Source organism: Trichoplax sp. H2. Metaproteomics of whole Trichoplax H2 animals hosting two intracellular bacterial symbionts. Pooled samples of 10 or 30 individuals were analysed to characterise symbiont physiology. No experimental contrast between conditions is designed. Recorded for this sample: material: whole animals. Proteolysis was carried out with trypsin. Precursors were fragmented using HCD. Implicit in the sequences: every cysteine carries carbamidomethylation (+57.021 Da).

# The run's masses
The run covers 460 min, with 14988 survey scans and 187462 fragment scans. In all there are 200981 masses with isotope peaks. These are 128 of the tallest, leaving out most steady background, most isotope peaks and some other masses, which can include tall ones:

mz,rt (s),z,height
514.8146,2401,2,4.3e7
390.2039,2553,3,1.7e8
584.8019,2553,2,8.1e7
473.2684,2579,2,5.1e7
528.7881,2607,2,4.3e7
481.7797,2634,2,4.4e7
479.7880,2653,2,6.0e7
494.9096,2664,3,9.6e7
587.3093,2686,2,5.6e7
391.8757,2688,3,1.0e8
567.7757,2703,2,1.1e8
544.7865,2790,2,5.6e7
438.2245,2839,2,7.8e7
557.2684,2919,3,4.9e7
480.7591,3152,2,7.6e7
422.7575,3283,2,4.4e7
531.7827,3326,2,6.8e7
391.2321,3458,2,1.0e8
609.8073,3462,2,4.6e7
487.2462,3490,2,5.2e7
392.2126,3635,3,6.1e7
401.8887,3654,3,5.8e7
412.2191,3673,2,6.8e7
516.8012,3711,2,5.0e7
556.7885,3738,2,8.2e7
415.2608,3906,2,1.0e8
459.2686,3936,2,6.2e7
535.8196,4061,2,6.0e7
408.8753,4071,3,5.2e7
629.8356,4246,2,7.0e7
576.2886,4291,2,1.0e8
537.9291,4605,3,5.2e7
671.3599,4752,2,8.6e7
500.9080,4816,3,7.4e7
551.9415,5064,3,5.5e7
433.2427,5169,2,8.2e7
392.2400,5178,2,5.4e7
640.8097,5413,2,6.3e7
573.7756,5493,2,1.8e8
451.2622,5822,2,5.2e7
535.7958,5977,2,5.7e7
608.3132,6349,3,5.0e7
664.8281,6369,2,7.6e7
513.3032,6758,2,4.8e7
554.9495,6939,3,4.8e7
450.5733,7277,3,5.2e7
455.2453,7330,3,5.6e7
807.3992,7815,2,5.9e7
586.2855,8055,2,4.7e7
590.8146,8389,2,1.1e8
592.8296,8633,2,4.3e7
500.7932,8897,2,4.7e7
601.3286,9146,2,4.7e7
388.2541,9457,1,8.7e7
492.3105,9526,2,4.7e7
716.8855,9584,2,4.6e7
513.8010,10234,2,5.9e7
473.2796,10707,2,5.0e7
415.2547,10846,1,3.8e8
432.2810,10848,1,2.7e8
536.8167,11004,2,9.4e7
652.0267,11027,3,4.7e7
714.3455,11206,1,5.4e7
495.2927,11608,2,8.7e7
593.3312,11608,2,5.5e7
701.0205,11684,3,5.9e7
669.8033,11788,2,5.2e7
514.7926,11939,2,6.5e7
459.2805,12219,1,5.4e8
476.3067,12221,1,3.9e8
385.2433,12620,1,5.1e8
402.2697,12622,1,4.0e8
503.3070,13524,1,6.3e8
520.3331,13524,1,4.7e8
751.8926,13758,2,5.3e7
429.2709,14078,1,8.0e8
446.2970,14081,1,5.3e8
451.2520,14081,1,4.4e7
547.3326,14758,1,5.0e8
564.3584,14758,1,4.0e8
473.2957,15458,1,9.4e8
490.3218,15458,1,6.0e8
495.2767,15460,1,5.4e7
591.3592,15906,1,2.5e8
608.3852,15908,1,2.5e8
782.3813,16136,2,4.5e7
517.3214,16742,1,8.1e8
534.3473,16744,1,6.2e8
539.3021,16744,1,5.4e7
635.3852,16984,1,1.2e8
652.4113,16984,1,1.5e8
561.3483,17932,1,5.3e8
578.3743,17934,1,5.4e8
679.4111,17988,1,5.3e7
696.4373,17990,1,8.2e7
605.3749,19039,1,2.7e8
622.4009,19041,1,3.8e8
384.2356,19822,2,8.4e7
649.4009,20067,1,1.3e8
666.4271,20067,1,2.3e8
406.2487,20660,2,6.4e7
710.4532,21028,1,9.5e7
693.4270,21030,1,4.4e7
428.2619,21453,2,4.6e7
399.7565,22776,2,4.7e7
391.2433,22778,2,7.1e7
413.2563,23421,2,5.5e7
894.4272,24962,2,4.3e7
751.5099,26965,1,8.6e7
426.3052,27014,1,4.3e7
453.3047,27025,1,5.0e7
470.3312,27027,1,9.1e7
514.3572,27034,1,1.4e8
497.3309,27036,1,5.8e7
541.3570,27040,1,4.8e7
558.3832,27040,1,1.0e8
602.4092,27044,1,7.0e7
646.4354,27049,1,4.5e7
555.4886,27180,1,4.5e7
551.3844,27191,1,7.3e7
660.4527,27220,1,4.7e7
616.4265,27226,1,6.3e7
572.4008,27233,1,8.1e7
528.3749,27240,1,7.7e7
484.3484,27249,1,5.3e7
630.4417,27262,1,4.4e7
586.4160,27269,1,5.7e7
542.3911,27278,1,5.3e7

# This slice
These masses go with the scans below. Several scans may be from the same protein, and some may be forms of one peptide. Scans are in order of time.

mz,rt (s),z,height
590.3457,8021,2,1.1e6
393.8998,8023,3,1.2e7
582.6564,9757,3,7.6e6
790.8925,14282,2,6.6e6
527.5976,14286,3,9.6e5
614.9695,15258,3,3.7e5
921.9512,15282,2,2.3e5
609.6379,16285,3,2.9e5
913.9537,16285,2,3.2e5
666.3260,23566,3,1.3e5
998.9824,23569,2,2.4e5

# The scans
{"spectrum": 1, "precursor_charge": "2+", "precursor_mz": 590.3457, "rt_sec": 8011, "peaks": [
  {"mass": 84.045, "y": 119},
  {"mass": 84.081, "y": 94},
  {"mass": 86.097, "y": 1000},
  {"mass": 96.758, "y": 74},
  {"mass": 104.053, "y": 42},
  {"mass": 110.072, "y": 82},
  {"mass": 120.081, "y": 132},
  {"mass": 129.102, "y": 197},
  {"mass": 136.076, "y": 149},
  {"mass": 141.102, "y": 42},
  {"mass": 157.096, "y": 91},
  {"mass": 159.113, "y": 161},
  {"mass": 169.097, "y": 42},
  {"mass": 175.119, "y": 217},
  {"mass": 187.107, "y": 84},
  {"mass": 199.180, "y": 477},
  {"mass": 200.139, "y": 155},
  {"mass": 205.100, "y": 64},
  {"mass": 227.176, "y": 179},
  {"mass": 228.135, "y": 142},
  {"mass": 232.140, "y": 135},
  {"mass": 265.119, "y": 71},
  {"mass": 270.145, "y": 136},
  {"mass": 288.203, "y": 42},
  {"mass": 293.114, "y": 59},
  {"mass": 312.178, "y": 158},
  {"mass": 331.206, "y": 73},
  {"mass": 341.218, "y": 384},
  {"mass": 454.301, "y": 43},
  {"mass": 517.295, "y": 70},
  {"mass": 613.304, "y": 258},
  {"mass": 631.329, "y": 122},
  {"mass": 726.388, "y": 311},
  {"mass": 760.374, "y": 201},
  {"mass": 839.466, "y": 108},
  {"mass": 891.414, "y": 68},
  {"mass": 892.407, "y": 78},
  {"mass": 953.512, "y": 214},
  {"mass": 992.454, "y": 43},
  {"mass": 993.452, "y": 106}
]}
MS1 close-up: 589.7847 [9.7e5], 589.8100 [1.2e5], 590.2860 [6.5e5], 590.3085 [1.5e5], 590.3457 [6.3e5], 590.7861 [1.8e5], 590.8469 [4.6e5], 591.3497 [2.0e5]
Top candidate: IINLLTAEHR, probability 99%
From: glutathione transferase (TRIADDRAFT_38086, B3S535, Trichoplax adhaerens)
Identified fragments: E-H2O immonium = 84.045, L/I immonium = 86.097, H immonium = 110.072, y1 = 175.119, a2 = 199.180, internal-IN-CO = 200.139, b2 = 227.176, internal-IN = 228.135, y2 = 312.178, b3 = 341.218, b4 = 454.301, y5 = 613.304, y6 = 726.388, y7 = 839.466, y8 = 953.512
Likely co-fragmented peptide: VSTMENWVGR, 2+, precursor 589.78. Ions: b2 = 187.107, y2 = 232.140, y3 = 331.206, y5 = 631.329, y6 = 760.374, y7 = 891.414, y8 = 992.454

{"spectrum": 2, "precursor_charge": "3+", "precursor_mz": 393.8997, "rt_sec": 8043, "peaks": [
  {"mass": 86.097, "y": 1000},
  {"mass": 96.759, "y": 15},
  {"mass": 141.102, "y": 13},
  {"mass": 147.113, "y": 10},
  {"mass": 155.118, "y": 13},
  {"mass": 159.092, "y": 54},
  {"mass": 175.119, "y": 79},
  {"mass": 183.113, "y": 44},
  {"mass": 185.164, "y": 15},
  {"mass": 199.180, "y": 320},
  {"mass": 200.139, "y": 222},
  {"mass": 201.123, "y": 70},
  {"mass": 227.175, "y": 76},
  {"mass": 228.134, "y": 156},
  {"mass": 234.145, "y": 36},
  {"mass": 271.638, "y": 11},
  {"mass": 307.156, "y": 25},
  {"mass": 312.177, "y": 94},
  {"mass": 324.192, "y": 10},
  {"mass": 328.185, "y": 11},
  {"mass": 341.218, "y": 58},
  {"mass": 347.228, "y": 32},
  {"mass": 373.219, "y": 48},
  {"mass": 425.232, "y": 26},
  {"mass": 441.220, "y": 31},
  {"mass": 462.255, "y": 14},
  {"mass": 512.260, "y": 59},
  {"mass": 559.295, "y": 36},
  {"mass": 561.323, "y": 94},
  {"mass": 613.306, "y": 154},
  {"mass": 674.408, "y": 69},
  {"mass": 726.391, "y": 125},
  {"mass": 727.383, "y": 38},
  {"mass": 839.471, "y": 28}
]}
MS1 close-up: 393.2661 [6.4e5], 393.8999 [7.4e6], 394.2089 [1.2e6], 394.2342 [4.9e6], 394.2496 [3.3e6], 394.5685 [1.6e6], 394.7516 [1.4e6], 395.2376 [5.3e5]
Same neutral mass as scan 1, in a different charge state. The peaks in common include that scan's b2, b3, y1, y2, y5, y6 and y7.
Top candidate: IINLLTAEHR, probability 99%
From: glutathione transferase (TRIADDRAFT_38086, B3S535, Trichoplax adhaerens)
Identified fragments: L/I immonium = 86.097, y1 = 175.119, a2 = 199.180, internal-IN-CO = 200.139, b2 = 227.175, internal-IN = 228.134, y5^2 = 307.156, y2 = 312.177, b3-NH3 = 324.192, b3 = 341.218, y3 = 441.220, y4 = 512.260, y5 = 613.306, y6 = 726.391, y7 = 839.471

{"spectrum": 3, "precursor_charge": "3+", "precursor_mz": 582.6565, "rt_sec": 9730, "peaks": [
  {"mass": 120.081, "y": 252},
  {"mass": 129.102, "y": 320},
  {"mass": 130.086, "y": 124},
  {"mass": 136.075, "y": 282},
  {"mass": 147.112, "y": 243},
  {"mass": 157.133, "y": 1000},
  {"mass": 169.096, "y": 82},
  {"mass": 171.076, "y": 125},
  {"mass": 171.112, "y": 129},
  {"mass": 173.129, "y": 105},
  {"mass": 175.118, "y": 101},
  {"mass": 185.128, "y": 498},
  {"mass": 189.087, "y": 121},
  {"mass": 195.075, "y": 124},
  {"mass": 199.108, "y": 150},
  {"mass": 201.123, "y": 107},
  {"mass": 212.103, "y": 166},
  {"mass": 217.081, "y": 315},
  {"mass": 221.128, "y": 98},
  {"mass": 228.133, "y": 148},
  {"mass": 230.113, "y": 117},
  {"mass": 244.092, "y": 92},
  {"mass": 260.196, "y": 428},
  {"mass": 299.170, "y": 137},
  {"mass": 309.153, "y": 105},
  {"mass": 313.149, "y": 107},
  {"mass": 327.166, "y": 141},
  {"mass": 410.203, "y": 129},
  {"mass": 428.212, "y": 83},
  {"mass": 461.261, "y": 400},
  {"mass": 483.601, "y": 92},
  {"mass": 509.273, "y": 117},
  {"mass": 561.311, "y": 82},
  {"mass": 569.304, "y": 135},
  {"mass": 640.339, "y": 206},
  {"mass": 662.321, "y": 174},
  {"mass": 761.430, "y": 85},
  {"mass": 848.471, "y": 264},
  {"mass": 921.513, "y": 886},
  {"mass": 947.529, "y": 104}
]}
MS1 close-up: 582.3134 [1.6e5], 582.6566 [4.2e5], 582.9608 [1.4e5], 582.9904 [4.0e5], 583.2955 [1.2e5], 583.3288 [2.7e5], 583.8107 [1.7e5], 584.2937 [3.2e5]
Top candidate: AINPTQTVPAIAHGDLK, probability 99%
From: glutathione transferase (TRIADDRAFT_38086, B3S535, Trichoplax adhaerens)
Identified fragments: y1-H2O = 129.102, y1-NH3 = 130.086, y1 = 147.112, a2 = 157.133, internal-PA = 169.096, internal-PT-CO = 171.112, internal-TV-CO = 173.129, b2 = 185.128, internal-PT = 199.108, internal-TV = 201.123, internal-NP = 212.103, internal-IN = 228.133, internal-TQ = 230.113, y2 = 260.196, b3 = 299.170, internal-PTQ-H2O = 309.153, internal-NPT = 313.149, internal-PTQ = 327.166, internal-PTQT = 428.212, y9^2 = 461.261, y5 = 569.304, y6 = 640.339, y9 = 921.513

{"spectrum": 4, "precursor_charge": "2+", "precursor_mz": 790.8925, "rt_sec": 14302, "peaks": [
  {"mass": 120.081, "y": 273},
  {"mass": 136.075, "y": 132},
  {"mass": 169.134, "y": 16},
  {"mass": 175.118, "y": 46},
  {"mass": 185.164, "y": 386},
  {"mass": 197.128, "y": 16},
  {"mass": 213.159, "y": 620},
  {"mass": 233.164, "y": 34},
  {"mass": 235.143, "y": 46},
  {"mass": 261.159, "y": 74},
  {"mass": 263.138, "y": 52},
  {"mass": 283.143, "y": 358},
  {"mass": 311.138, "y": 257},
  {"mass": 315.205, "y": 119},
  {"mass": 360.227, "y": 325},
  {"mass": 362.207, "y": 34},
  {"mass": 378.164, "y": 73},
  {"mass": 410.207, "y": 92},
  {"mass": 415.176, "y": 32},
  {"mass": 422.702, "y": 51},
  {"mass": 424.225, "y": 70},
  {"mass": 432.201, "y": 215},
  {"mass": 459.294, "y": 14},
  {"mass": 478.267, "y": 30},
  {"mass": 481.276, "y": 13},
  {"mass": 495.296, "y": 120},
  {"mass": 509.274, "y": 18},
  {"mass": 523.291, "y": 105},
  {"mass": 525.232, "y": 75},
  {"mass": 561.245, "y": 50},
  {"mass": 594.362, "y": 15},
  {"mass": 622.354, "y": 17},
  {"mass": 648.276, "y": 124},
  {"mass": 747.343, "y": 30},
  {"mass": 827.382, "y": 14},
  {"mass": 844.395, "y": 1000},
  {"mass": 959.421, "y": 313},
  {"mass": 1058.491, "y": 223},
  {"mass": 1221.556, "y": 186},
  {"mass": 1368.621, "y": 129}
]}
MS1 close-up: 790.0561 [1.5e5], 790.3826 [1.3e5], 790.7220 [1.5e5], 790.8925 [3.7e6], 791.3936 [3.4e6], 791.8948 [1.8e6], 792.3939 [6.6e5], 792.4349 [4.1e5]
Top candidate: VLFYVDPVSEPCR, probability 99%
From: glutathione transferase (TRIADDRAFT_38086, B3S535, Trichoplax adhaerens)
Identified fragments: F immonium = 120.081, Y immonium = 136.075, internal-PV-CO = 169.134, y1 = 175.118, a2 = 185.164, internal-PV = 197.128, b2 = 213.159, internal-LF-CO = 233.164, internal-YV-CO = 235.143, internal-LF = 261.159, internal-YV = 263.138, internal-FY-CO = 283.143, internal-FY = 311.138, b3 = 360.227, internal-YVD = 378.164, internal-FYV = 410.207, y3-NH3 = 415.176, y7^2 = 422.702, internal-LFY = 424.225, y3 = 432.201, a4 = 495.296, b4 = 523.291, internal-FYVD = 525.232, y4 = 561.245, a5 = 594.362, b5 = 622.354, y5 = 648.276, y6 = 747.343, y7 = 844.395, y8 = 959.421, y9 = 1058.491, y10 = 1221.556, y11 = 1368.621

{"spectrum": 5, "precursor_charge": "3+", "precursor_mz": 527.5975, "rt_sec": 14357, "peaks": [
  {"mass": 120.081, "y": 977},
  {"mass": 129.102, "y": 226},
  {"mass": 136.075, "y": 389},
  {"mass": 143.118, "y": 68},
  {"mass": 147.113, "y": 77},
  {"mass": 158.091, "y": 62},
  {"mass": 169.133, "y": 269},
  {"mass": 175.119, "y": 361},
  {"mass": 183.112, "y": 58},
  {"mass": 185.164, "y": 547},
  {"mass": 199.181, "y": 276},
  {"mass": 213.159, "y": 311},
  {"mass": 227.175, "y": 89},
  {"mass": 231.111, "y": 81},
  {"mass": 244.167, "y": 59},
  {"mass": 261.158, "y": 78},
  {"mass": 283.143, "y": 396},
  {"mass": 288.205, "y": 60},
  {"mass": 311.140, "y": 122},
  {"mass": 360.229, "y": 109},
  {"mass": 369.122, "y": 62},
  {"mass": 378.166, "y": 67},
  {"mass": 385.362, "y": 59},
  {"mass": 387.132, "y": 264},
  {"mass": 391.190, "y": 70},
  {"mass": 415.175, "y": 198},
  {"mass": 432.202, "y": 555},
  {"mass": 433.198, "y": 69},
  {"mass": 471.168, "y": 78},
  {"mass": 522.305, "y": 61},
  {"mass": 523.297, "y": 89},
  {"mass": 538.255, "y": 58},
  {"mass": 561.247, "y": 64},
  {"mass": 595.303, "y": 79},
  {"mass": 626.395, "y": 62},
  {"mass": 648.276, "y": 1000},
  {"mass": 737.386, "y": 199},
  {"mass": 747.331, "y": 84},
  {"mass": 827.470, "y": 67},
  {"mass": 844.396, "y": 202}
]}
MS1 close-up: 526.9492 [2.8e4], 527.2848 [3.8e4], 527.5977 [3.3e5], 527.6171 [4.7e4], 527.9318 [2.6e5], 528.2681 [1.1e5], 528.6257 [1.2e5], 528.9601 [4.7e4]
The same neutral mass as scan 4, in a different charge state. Recurring here: scan 4's b2, b3, y1, y3, y4, y5 and y7.
Top candidate: VLFYVDPVSEPCR, probability 99%
From: glutathione transferase (TRIADDRAFT_38086, B3S535, Trichoplax adhaerens)
Identified fragments: F immonium = 120.081, Y immonium = 136.075, y1-NH3 = 158.091, y1 = 175.119, a2 = 185.164, b2 = 213.159, internal-LF = 261.158, internal-FY-CO = 283.143, internal-FY = 311.140, b3 = 360.229, internal-EPC-H2O = 369.122, internal-YVD = 378.166, internal-EPC = 387.132, y3-NH3 = 415.175, y3 = 432.202, y4 = 561.247, y5 = 648.276, b6 = 737.386, y7 = 844.396

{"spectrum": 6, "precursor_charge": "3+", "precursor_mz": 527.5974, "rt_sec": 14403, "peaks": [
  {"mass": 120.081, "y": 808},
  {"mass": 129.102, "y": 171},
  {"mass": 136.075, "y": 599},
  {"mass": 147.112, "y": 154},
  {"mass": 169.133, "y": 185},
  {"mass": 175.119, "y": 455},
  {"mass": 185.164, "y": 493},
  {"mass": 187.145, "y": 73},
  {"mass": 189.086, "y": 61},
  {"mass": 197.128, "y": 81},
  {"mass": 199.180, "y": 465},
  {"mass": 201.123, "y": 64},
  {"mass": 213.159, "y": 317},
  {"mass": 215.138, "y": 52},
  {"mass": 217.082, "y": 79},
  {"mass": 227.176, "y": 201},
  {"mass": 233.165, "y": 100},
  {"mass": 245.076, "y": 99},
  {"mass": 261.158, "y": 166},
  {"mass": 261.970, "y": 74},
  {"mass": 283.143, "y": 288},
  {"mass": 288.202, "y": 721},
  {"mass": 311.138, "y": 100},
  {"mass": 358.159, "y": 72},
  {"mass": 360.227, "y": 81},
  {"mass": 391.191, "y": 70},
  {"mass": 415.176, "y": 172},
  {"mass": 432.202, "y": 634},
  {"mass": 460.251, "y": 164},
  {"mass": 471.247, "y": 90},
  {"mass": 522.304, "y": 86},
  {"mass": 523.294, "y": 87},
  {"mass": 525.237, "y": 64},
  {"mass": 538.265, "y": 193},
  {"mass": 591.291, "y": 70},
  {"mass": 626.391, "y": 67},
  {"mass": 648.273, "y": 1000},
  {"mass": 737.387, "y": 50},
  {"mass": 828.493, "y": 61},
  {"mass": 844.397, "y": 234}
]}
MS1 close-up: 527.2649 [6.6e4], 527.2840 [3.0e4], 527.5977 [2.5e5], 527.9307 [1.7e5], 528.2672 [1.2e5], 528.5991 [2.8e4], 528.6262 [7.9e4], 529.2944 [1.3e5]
Same neutral mass as scan 4, in a different charge state, but 2 min later. Shared peaks include scan 4's b2, b3, b4, y1, y3, y5 and y7.
Top candidate: VLFYVDPVSEPCR, probability 99%
From: glutathione transferase (TRIADDRAFT_38086, B3S535, Trichoplax adhaerens)
Identified fragments: F immonium = 120.081, Y immonium = 136.075, internal-PV-CO = 169.133, y1 = 175.119, a2 = 185.164, internal-SE-CO = 189.086, internal-PV = 197.128, b2 = 213.159, internal-SE = 217.082, internal-LF-CO = 233.165, internal-LF = 261.158, internal-FY-CO = 283.143, internal-FY = 311.138, b3 = 360.227, y3-NH3 = 415.176, y3 = 432.202, b4 = 523.294, internal-FYVD = 525.237, y5 = 648.273, b6 = 737.387, y7 = 844.397

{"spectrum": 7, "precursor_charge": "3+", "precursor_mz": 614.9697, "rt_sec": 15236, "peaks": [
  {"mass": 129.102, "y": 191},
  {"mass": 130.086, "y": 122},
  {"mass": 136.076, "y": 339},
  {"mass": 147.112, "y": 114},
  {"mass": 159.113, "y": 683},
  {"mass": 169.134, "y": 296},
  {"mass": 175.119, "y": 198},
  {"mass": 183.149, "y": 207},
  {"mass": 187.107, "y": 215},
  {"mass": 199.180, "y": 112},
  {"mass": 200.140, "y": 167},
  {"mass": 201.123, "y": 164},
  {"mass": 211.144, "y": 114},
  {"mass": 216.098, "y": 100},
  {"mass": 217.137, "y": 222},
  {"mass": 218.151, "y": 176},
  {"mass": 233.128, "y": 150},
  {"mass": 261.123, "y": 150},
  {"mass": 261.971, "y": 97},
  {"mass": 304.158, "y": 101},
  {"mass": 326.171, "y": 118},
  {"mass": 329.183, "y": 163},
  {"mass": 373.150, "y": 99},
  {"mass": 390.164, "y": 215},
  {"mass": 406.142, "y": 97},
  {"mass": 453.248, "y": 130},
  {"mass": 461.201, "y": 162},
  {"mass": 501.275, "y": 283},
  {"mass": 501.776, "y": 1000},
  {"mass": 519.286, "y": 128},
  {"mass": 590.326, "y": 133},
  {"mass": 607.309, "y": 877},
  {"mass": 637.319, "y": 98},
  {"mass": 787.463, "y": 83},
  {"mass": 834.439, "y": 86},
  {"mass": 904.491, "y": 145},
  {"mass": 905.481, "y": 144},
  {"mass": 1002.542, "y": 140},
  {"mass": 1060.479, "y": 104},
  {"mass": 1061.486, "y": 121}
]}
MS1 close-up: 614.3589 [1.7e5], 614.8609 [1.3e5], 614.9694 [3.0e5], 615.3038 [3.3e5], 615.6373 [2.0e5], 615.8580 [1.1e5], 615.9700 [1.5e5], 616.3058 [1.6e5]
Top candidate: SVQM[Oxidation]FLDATNIPYEAK, probability 90%
From: glutathione transferase (TRIADDRAFT_38086, B3S535, Trichoplax adhaerens)
Identified fragments: y1-H2O = 129.102, y1-NH3 = 130.086, Y immonium = 136.076, y1 = 147.112, a2 = 159.113, b2 = 187.107, y2-H2O = 200.140, y2-NH3 = 201.123, y2 = 218.151, y5^2 = 304.158, y3-H2O = 329.183, internal-PYE = 390.164, internal-PYEA = 461.201, y5 = 607.309, y7 = 834.439

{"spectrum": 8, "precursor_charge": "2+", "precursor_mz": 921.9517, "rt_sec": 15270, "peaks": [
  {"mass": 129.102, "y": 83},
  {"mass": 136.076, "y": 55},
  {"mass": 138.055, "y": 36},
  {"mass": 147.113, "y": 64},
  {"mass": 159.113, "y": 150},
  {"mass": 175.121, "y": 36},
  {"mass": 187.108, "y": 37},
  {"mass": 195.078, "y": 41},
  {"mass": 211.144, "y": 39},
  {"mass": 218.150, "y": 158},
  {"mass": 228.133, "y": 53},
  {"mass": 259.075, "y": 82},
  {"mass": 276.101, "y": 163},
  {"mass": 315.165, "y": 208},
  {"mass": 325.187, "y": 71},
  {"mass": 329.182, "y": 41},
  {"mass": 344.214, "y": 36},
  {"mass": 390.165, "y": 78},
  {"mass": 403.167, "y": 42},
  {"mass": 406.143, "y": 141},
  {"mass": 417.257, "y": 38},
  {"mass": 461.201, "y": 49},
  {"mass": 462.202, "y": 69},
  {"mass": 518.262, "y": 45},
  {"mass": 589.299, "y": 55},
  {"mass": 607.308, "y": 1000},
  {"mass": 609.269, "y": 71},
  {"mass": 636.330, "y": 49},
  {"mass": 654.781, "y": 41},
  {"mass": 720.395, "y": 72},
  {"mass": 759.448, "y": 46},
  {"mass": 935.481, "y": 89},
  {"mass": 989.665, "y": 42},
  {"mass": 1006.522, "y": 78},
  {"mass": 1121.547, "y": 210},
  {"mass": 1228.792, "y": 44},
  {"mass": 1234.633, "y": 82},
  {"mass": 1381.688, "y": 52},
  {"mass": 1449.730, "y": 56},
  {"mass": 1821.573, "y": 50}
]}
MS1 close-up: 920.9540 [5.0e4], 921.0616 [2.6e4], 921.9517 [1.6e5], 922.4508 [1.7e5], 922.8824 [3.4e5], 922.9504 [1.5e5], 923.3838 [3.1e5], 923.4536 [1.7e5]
Same neutral mass as scan 7, at another charge. Recurring here: that scan's b2, y1, y2 and y5.
Top candidate: SVQM[Oxidation]FLDATNIPYEAK, probability 99%
From: glutathione transferase (TRIADDRAFT_38086, B3S535, Trichoplax adhaerens)
Identified fragments: y1-H2O = 129.102, Y immonium = 136.076, y1 = 147.113, a2 = 159.113, b2 = 187.108, internal-IP = 211.144, y2 = 218.150, internal-VQ = 228.133, internal-QM[Oxidation] = 276.101, b3 = 315.165, internal-NIP = 325.187, y3-H2O = 329.182, internal-PYE = 390.165, internal-PYEA = 461.201, b4 = 462.202, y5-H2O = 589.299, y5 = 607.308, b5 = 609.269, y6 = 720.395, y8 = 935.481, y9 = 1006.522, y10 = 1121.547, y11 = 1234.633, y12 = 1381.688

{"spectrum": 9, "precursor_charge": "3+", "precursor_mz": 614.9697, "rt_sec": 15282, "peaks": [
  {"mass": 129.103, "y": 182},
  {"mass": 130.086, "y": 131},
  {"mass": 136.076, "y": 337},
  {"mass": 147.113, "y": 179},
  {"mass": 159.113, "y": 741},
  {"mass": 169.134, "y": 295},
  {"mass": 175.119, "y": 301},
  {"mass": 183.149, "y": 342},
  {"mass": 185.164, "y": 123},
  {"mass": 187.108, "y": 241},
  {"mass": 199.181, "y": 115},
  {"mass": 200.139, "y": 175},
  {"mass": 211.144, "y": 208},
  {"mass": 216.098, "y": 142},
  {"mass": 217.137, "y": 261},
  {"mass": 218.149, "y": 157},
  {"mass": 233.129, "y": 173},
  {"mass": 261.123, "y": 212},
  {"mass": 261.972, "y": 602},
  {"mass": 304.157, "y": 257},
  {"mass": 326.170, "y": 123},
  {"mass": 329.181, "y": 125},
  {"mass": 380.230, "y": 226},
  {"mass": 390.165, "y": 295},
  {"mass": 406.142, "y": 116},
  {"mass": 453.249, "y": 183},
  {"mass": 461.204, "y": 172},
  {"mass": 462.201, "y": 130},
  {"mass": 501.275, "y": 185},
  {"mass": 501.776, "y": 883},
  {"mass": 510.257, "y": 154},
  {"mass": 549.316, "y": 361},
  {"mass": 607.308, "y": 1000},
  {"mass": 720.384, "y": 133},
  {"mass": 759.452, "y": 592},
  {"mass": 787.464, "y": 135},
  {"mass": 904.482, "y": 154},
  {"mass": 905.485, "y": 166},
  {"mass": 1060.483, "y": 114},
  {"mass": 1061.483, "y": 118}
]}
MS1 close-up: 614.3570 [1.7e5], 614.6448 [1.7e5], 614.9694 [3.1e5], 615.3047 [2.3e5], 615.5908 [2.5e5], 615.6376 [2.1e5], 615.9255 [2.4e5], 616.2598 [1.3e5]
Same precursor as scan 7. Shared peaks include scan 7's b2, y1, y2, y5 and y5^2.
Top candidate: SVQM[Oxidation]FLDATNIPYEAK, probability 90%
From: glutathione transferase (TRIADDRAFT_38086, B3S535, Trichoplax adhaerens)
Identified fragments: y1-H2O = 129.103, y1-NH3 = 130.086, Y immonium = 136.076, y1 = 147.113, a2 = 159.113, b2 = 187.108, y2-H2O = 200.139, y2 = 218.149, y5^2 = 304.157, y3-H2O = 329.181, internal-PYE = 390.165, internal-PYEA = 461.204, b4 = 462.201, y4 = 510.257, y5 = 607.308

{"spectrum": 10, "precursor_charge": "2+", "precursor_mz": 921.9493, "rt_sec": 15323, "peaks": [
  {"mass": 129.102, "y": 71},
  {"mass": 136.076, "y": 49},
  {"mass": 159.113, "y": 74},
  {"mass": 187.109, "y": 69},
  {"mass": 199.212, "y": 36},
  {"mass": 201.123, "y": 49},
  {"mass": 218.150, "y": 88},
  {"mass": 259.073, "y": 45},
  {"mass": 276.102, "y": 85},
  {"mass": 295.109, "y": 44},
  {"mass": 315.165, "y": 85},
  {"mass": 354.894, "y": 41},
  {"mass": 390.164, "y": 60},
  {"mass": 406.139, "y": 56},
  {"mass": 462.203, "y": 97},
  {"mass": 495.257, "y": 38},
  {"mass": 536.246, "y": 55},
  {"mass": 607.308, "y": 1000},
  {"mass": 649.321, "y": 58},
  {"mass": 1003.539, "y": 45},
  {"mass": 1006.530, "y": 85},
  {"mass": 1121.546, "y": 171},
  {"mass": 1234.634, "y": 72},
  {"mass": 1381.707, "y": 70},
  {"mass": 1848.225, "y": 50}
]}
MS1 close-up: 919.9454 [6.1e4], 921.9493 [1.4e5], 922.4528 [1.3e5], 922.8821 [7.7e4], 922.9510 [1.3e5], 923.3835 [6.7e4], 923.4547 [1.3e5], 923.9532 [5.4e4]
Same neutral mass as scan 7, in a different charge state. Shared peaks include scan 7's b2, y2 and y5.
Top candidate: SVQM[Oxidation]FLDATNIPYEAK, probability 99%
From: glutathione transferase (TRIADDRAFT_38086, B3S535, Trichoplax adhaerens)
Identified fragments: y1-H2O = 129.102, Y immonium = 136.076, a2 = 159.113, b2 = 187.109, y2-NH3 = 201.123, y2 = 218.150, internal-QM[Oxidation] = 276.102, b3 = 315.165, internal-PYE = 390.164, b4 = 462.203, y9-NH3^2 = 495.257, y5 = 607.308, y9 = 1006.530, y10 = 1121.546, y11 = 1234.634, y12 = 1381.707

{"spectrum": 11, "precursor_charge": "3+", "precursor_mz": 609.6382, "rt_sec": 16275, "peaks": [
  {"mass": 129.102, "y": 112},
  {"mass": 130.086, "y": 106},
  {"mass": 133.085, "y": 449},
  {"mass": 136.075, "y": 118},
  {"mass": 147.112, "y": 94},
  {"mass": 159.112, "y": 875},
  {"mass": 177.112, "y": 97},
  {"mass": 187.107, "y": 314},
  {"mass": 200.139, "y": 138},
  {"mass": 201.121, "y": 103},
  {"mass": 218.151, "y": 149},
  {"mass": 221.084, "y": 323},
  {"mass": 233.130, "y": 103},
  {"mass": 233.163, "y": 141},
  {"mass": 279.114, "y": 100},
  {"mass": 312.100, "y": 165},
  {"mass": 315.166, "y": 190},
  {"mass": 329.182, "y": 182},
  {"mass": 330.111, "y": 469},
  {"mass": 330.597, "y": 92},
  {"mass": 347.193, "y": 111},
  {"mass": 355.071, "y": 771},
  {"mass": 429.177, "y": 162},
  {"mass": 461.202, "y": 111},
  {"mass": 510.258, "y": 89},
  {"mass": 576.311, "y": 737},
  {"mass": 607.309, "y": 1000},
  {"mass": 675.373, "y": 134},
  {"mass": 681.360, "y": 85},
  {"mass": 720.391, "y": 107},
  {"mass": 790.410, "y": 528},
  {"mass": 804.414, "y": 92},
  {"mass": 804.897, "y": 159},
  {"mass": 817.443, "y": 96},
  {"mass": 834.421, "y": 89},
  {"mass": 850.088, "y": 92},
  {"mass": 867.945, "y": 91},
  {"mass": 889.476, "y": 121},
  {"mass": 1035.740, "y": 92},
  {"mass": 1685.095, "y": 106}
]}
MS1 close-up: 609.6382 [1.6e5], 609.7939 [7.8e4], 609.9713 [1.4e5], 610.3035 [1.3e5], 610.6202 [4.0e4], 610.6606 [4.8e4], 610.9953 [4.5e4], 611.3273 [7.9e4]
Relative to scan 10, this peptide measures about 15.99 Da lighter. Shared peaks include that scan's b2, b3, y2 and y5.
Top candidate: SVQMFLDATNIPYEAK, probability 99%
From: glutathione transferase (TRIADDRAFT_38086, B3S535, Trichoplax adhaerens)
Identified fragments: y1-H2O = 129.102, y1-NH3 = 130.086, Y immonium = 136.075, y1 = 147.112, a2 = 159.112, b2 = 187.107, y2-H2O = 200.139, y2-NH3 = 201.121, y2 = 218.151, internal-MF = 279.114, b3 = 315.166, y3-H2O = 329.182, y3 = 347.193, b4-NH3 = 429.177, internal-PYEA = 461.202, y4 = 510.258, y5 = 607.309, y6 = 720.391, y7 = 834.421

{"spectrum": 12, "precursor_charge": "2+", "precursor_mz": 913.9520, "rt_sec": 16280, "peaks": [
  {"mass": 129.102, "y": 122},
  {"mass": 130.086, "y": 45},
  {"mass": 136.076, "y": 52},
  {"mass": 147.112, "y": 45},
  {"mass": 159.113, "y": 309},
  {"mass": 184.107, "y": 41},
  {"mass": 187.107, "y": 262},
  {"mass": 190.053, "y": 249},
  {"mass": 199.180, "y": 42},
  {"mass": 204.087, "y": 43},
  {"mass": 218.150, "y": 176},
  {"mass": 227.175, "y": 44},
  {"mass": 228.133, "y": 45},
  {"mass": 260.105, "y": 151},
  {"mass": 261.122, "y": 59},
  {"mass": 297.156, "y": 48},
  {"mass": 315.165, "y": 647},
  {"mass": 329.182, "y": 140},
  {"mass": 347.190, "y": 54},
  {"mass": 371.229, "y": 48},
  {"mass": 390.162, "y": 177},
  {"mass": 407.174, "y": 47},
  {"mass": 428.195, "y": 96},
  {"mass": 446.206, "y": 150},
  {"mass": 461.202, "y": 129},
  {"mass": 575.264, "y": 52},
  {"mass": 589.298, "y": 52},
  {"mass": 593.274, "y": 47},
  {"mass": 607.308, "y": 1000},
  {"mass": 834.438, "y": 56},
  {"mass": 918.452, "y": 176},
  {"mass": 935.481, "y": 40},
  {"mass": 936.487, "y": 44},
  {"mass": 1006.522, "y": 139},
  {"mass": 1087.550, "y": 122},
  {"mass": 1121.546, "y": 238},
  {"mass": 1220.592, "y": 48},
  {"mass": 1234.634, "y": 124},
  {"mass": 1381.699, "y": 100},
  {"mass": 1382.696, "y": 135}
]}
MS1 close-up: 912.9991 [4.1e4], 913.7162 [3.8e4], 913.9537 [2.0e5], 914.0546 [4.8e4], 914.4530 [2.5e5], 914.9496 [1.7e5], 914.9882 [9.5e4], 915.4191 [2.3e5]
The same neutral mass as scan 11, in a different charge state and at about the same time. Shared peaks include that scan's b2, b3, y1, y2, y3, y5 and y7.
Top candidate: SVQMFLDATNIPYEAK, probability 99%
From: glutathione transferase (TRIADDRAFT_38086, B3S535, Trichoplax adhaerens)
Identified fragments: y1-H2O = 129.102, y1-NH3 = 130.086, Y immonium = 136.076, y1 = 147.112, a2 = 159.113, b2 = 187.107, y2 = 218.150, internal-VQ = 228.133, internal-QM = 260.105, internal-PY = 261.122, b3-H2O = 297.156, b3 = 315.165, y3-H2O = 329.182, y3 = 347.190, internal-PYE = 390.162, internal-QMF = 407.174, b4-H2O = 428.195, b4 = 446.206, internal-PYEA = 461.202, b5-H2O = 575.264, y5-H2O = 589.298, b5 = 593.274, y5 = 607.308, y7 = 834.438, y8-NH3 = 918.452, y8 = 935.481, y8 iso1 = 936.487, y9 = 1006.522, y10 = 1121.546, b11 = 1220.592, y11 = 1234.634, y12 = 1381.699, y12 iso1 = 1382.696

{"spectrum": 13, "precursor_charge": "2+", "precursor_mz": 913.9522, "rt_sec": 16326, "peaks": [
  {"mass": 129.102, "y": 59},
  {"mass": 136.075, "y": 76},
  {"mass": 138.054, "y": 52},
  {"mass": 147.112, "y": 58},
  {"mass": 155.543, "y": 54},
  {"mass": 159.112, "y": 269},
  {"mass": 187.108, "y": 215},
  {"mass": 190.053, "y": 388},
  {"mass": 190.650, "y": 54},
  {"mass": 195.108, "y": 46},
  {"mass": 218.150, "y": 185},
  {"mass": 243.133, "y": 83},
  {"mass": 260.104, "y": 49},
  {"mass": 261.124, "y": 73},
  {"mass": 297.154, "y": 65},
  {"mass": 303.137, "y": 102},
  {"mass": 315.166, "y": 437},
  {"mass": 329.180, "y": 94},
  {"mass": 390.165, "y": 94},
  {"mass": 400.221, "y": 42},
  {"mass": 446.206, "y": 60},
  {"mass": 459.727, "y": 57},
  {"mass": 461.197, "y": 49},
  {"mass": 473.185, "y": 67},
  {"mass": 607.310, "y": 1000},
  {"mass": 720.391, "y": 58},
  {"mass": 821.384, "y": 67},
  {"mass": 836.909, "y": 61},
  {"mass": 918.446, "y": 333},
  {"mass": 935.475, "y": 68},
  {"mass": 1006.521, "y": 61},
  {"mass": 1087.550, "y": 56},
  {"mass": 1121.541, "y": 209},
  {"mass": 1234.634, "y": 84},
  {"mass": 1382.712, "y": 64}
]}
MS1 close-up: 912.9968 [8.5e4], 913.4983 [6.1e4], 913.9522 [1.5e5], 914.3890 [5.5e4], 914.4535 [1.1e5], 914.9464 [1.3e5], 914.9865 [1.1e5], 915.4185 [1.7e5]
Same precursor as scan 12. Shared peaks include that scan's b4, y1, y2, y5, y8, y9, y10 and y11.
Top candidate: SVQMFLDATNIPYEAK, probability 99%
From: glutathione transferase (TRIADDRAFT_38086, B3S535, Trichoplax adhaerens)
Identified fragments: y1-H2O = 129.102, Y immonium = 136.075, y1 = 147.112, a2 = 159.112, b2 = 187.108, y2 = 218.150, internal-QM = 260.104, internal-PY = 261.124, b3-H2O = 297.154, b3 = 315.166, y3-H2O = 329.180, internal-PYE = 390.165, internal-ATNI = 400.221, b4 = 446.206, y8-NH3^2 = 459.727, y5 = 607.310, y6 = 720.391, b7 = 821.384, y8-NH3 = 918.446, y8 = 935.475, y9 = 1006.521, y10 = 1121.541, y11 = 1234.634

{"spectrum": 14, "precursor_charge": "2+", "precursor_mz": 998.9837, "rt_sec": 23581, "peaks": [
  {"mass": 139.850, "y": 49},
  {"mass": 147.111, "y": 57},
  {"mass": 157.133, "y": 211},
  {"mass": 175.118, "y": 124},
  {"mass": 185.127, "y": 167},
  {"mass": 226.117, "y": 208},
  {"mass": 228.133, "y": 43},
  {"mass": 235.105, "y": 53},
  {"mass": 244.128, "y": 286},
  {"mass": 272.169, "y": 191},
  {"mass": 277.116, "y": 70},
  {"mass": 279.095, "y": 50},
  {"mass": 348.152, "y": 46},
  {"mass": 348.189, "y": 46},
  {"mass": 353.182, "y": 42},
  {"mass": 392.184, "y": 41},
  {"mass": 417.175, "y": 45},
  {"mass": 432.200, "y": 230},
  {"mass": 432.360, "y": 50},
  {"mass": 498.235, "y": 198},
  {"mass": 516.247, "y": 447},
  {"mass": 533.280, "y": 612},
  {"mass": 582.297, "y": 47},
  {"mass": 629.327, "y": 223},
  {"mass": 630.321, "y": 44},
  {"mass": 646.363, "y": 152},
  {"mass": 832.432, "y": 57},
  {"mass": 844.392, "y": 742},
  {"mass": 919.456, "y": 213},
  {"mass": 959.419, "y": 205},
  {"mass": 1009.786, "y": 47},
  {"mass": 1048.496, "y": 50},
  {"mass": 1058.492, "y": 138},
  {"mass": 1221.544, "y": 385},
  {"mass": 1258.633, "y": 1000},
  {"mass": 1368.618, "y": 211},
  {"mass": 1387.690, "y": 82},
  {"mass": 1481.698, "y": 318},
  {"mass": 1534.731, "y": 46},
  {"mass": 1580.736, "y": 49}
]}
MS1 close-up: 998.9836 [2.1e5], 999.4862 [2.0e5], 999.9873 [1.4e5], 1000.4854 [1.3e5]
Compared with scan 5, the neutral mass is about 416.18 Da heavier. Recurring here: scan 5's y1, y3 and y7. Moved by the same mass: that scan's b2 to 629.327 (b5 here).
Top candidate: [Acetyl]-MDKVLFYVDPVSEPCR, probability 98%
From: glutathione transferase (TRIADDRAFT_38086, B3S535, Trichoplax adhaerens)
Identified fragments: y1 = 175.118, internal-DK = 244.128, b3 = 417.175, y3 = 432.200, b4-H2O = 498.235, b4 = 516.247, b5 = 629.327, y7 = 844.392, y8 = 959.419, y9 = 1058.492, y10 = 1221.544, y11 = 1368.618, y12 = 1481.698

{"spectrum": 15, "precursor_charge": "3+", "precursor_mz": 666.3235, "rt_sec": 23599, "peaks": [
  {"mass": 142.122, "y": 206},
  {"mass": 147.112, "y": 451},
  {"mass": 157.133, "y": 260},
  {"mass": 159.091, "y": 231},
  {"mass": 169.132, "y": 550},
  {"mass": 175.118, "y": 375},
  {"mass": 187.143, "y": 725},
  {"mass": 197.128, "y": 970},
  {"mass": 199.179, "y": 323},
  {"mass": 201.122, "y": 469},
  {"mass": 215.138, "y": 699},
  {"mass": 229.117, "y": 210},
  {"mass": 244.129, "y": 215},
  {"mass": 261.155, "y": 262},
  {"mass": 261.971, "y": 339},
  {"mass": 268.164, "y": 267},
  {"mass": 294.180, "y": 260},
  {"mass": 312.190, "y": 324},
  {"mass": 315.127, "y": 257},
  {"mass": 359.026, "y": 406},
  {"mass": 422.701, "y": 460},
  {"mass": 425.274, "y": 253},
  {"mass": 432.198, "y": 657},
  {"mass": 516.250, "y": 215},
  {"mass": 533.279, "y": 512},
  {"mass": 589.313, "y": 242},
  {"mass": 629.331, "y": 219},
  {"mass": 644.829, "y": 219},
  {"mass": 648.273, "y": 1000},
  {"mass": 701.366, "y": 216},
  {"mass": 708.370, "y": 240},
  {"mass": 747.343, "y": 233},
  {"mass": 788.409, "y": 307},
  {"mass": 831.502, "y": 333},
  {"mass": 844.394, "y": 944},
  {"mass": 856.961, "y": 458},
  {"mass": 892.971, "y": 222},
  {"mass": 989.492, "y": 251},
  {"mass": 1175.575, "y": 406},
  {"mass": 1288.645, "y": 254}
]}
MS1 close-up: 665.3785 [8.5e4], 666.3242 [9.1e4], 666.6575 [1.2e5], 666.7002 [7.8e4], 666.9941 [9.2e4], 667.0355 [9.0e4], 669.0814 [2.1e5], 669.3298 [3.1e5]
The same neutral mass as scan 14, at another charge and at about the same time. Shared peaks include scan 14's b4, b5, y1, y3 and y7.
Top candidate: [Acetyl]-MDKVLFYVDPVSEPCR, probability 90%
From: glutathione transferase (TRIADDRAFT_38086, B3S535, Trichoplax adhaerens)
Identified fragments: y1 = 175.118, y7^2 = 422.701, y3 = 432.198, b4 = 516.250, b5 = 629.331, y5 = 648.273, y6 = 747.343, y7 = 844.394

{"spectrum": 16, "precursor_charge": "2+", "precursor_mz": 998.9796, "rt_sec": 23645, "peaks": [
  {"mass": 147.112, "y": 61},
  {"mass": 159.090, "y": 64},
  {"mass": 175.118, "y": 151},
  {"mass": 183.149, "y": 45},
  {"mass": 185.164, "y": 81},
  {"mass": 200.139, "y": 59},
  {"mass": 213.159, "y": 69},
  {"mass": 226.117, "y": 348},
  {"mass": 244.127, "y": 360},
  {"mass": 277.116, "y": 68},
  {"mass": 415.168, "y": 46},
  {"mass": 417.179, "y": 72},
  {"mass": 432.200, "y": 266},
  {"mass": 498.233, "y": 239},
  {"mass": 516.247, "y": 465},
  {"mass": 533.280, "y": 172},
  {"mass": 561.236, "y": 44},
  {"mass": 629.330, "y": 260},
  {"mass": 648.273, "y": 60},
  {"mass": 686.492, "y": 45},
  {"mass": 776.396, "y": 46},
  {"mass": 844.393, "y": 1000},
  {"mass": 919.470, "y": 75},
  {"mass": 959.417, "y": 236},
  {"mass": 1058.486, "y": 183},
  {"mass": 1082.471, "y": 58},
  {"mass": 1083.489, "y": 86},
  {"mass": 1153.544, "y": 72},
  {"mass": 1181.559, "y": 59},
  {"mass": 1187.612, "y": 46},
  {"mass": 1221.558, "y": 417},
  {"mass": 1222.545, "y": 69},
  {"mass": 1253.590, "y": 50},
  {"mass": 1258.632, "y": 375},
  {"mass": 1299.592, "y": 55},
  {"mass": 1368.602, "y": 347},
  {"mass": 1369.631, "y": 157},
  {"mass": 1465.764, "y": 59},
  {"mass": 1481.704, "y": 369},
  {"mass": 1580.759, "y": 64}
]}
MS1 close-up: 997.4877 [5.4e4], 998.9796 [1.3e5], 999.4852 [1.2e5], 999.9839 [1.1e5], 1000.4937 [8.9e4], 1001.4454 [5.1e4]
Same neutral mass as scan 15, at another charge. Shared peaks include that scan's b4, b5, y1, y3, y5 and y7.
Top candidate: [Acetyl]-MDKVLFYVDPVSEPCR, probability 99%
From: glutathione transferase (TRIADDRAFT_38086, B3S535, Trichoplax adhaerens)
Identified fragments: y1 = 175.118, internal-VL-CO = 185.164, internal-VL = 213.159, internal-DK = 244.127, y3-NH3 = 415.168, b3 = 417.179, y3 = 432.200, b4-H2O = 498.233, b4 = 516.247, y4 = 561.236, b5 = 629.330, y5 = 648.273, b6 = 776.396, y7 = 844.393, y8 = 959.417, y9 = 1058.486, b9 = 1153.544, y10 = 1221.558, y11 = 1368.602, y12 = 1481.704, y13 = 1580.759

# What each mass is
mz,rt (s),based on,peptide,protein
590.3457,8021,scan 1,IINLLTAEHR,glutathione transferase (B3S535)
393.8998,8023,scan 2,IINLLTAEHR,glutathione transferase (B3S535)
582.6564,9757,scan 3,AINPTQTVPAIAHGDLK,glutathione transferase (B3S535)
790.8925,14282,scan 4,VLFYVDPVSEPCR,glutathione transferase (B3S535)
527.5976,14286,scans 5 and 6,VLFYVDPVSEPCR,glutathione transferase (B3S535)
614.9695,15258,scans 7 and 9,SVQM[Oxidation]FLDATNIPYEAK,glutathione transferase (B3S535)
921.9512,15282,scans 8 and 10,SVQM[Oxidation]FLDATNIPYEAK,glutathione transferase (B3S535)
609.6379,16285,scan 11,SVQMFLDATNIPYEAK,glutathione transferase (B3S535)
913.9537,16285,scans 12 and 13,SVQMFLDATNIPYEAK,glutathione transferase (B3S535)
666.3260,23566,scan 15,[Acetyl]-MDKVLFYVDPVSEPCR,glutathione transferase (B3S535)
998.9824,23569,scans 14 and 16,[Acetyl]-MDKVLFYVDPVSEPCR,glutathione transferase (B3S535)

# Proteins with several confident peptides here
- Scans 1, 2, 3, 4, 5, 6, 7, 8, 9, 10, 11, 12, 13, 14, 15 and 16: 5 peptides of glutathione transferase (TRIADDRAFT_38086, B3S535, Trichoplax adhaerens). These scans cover residues 1-42 and 48-64 of its 232 residues.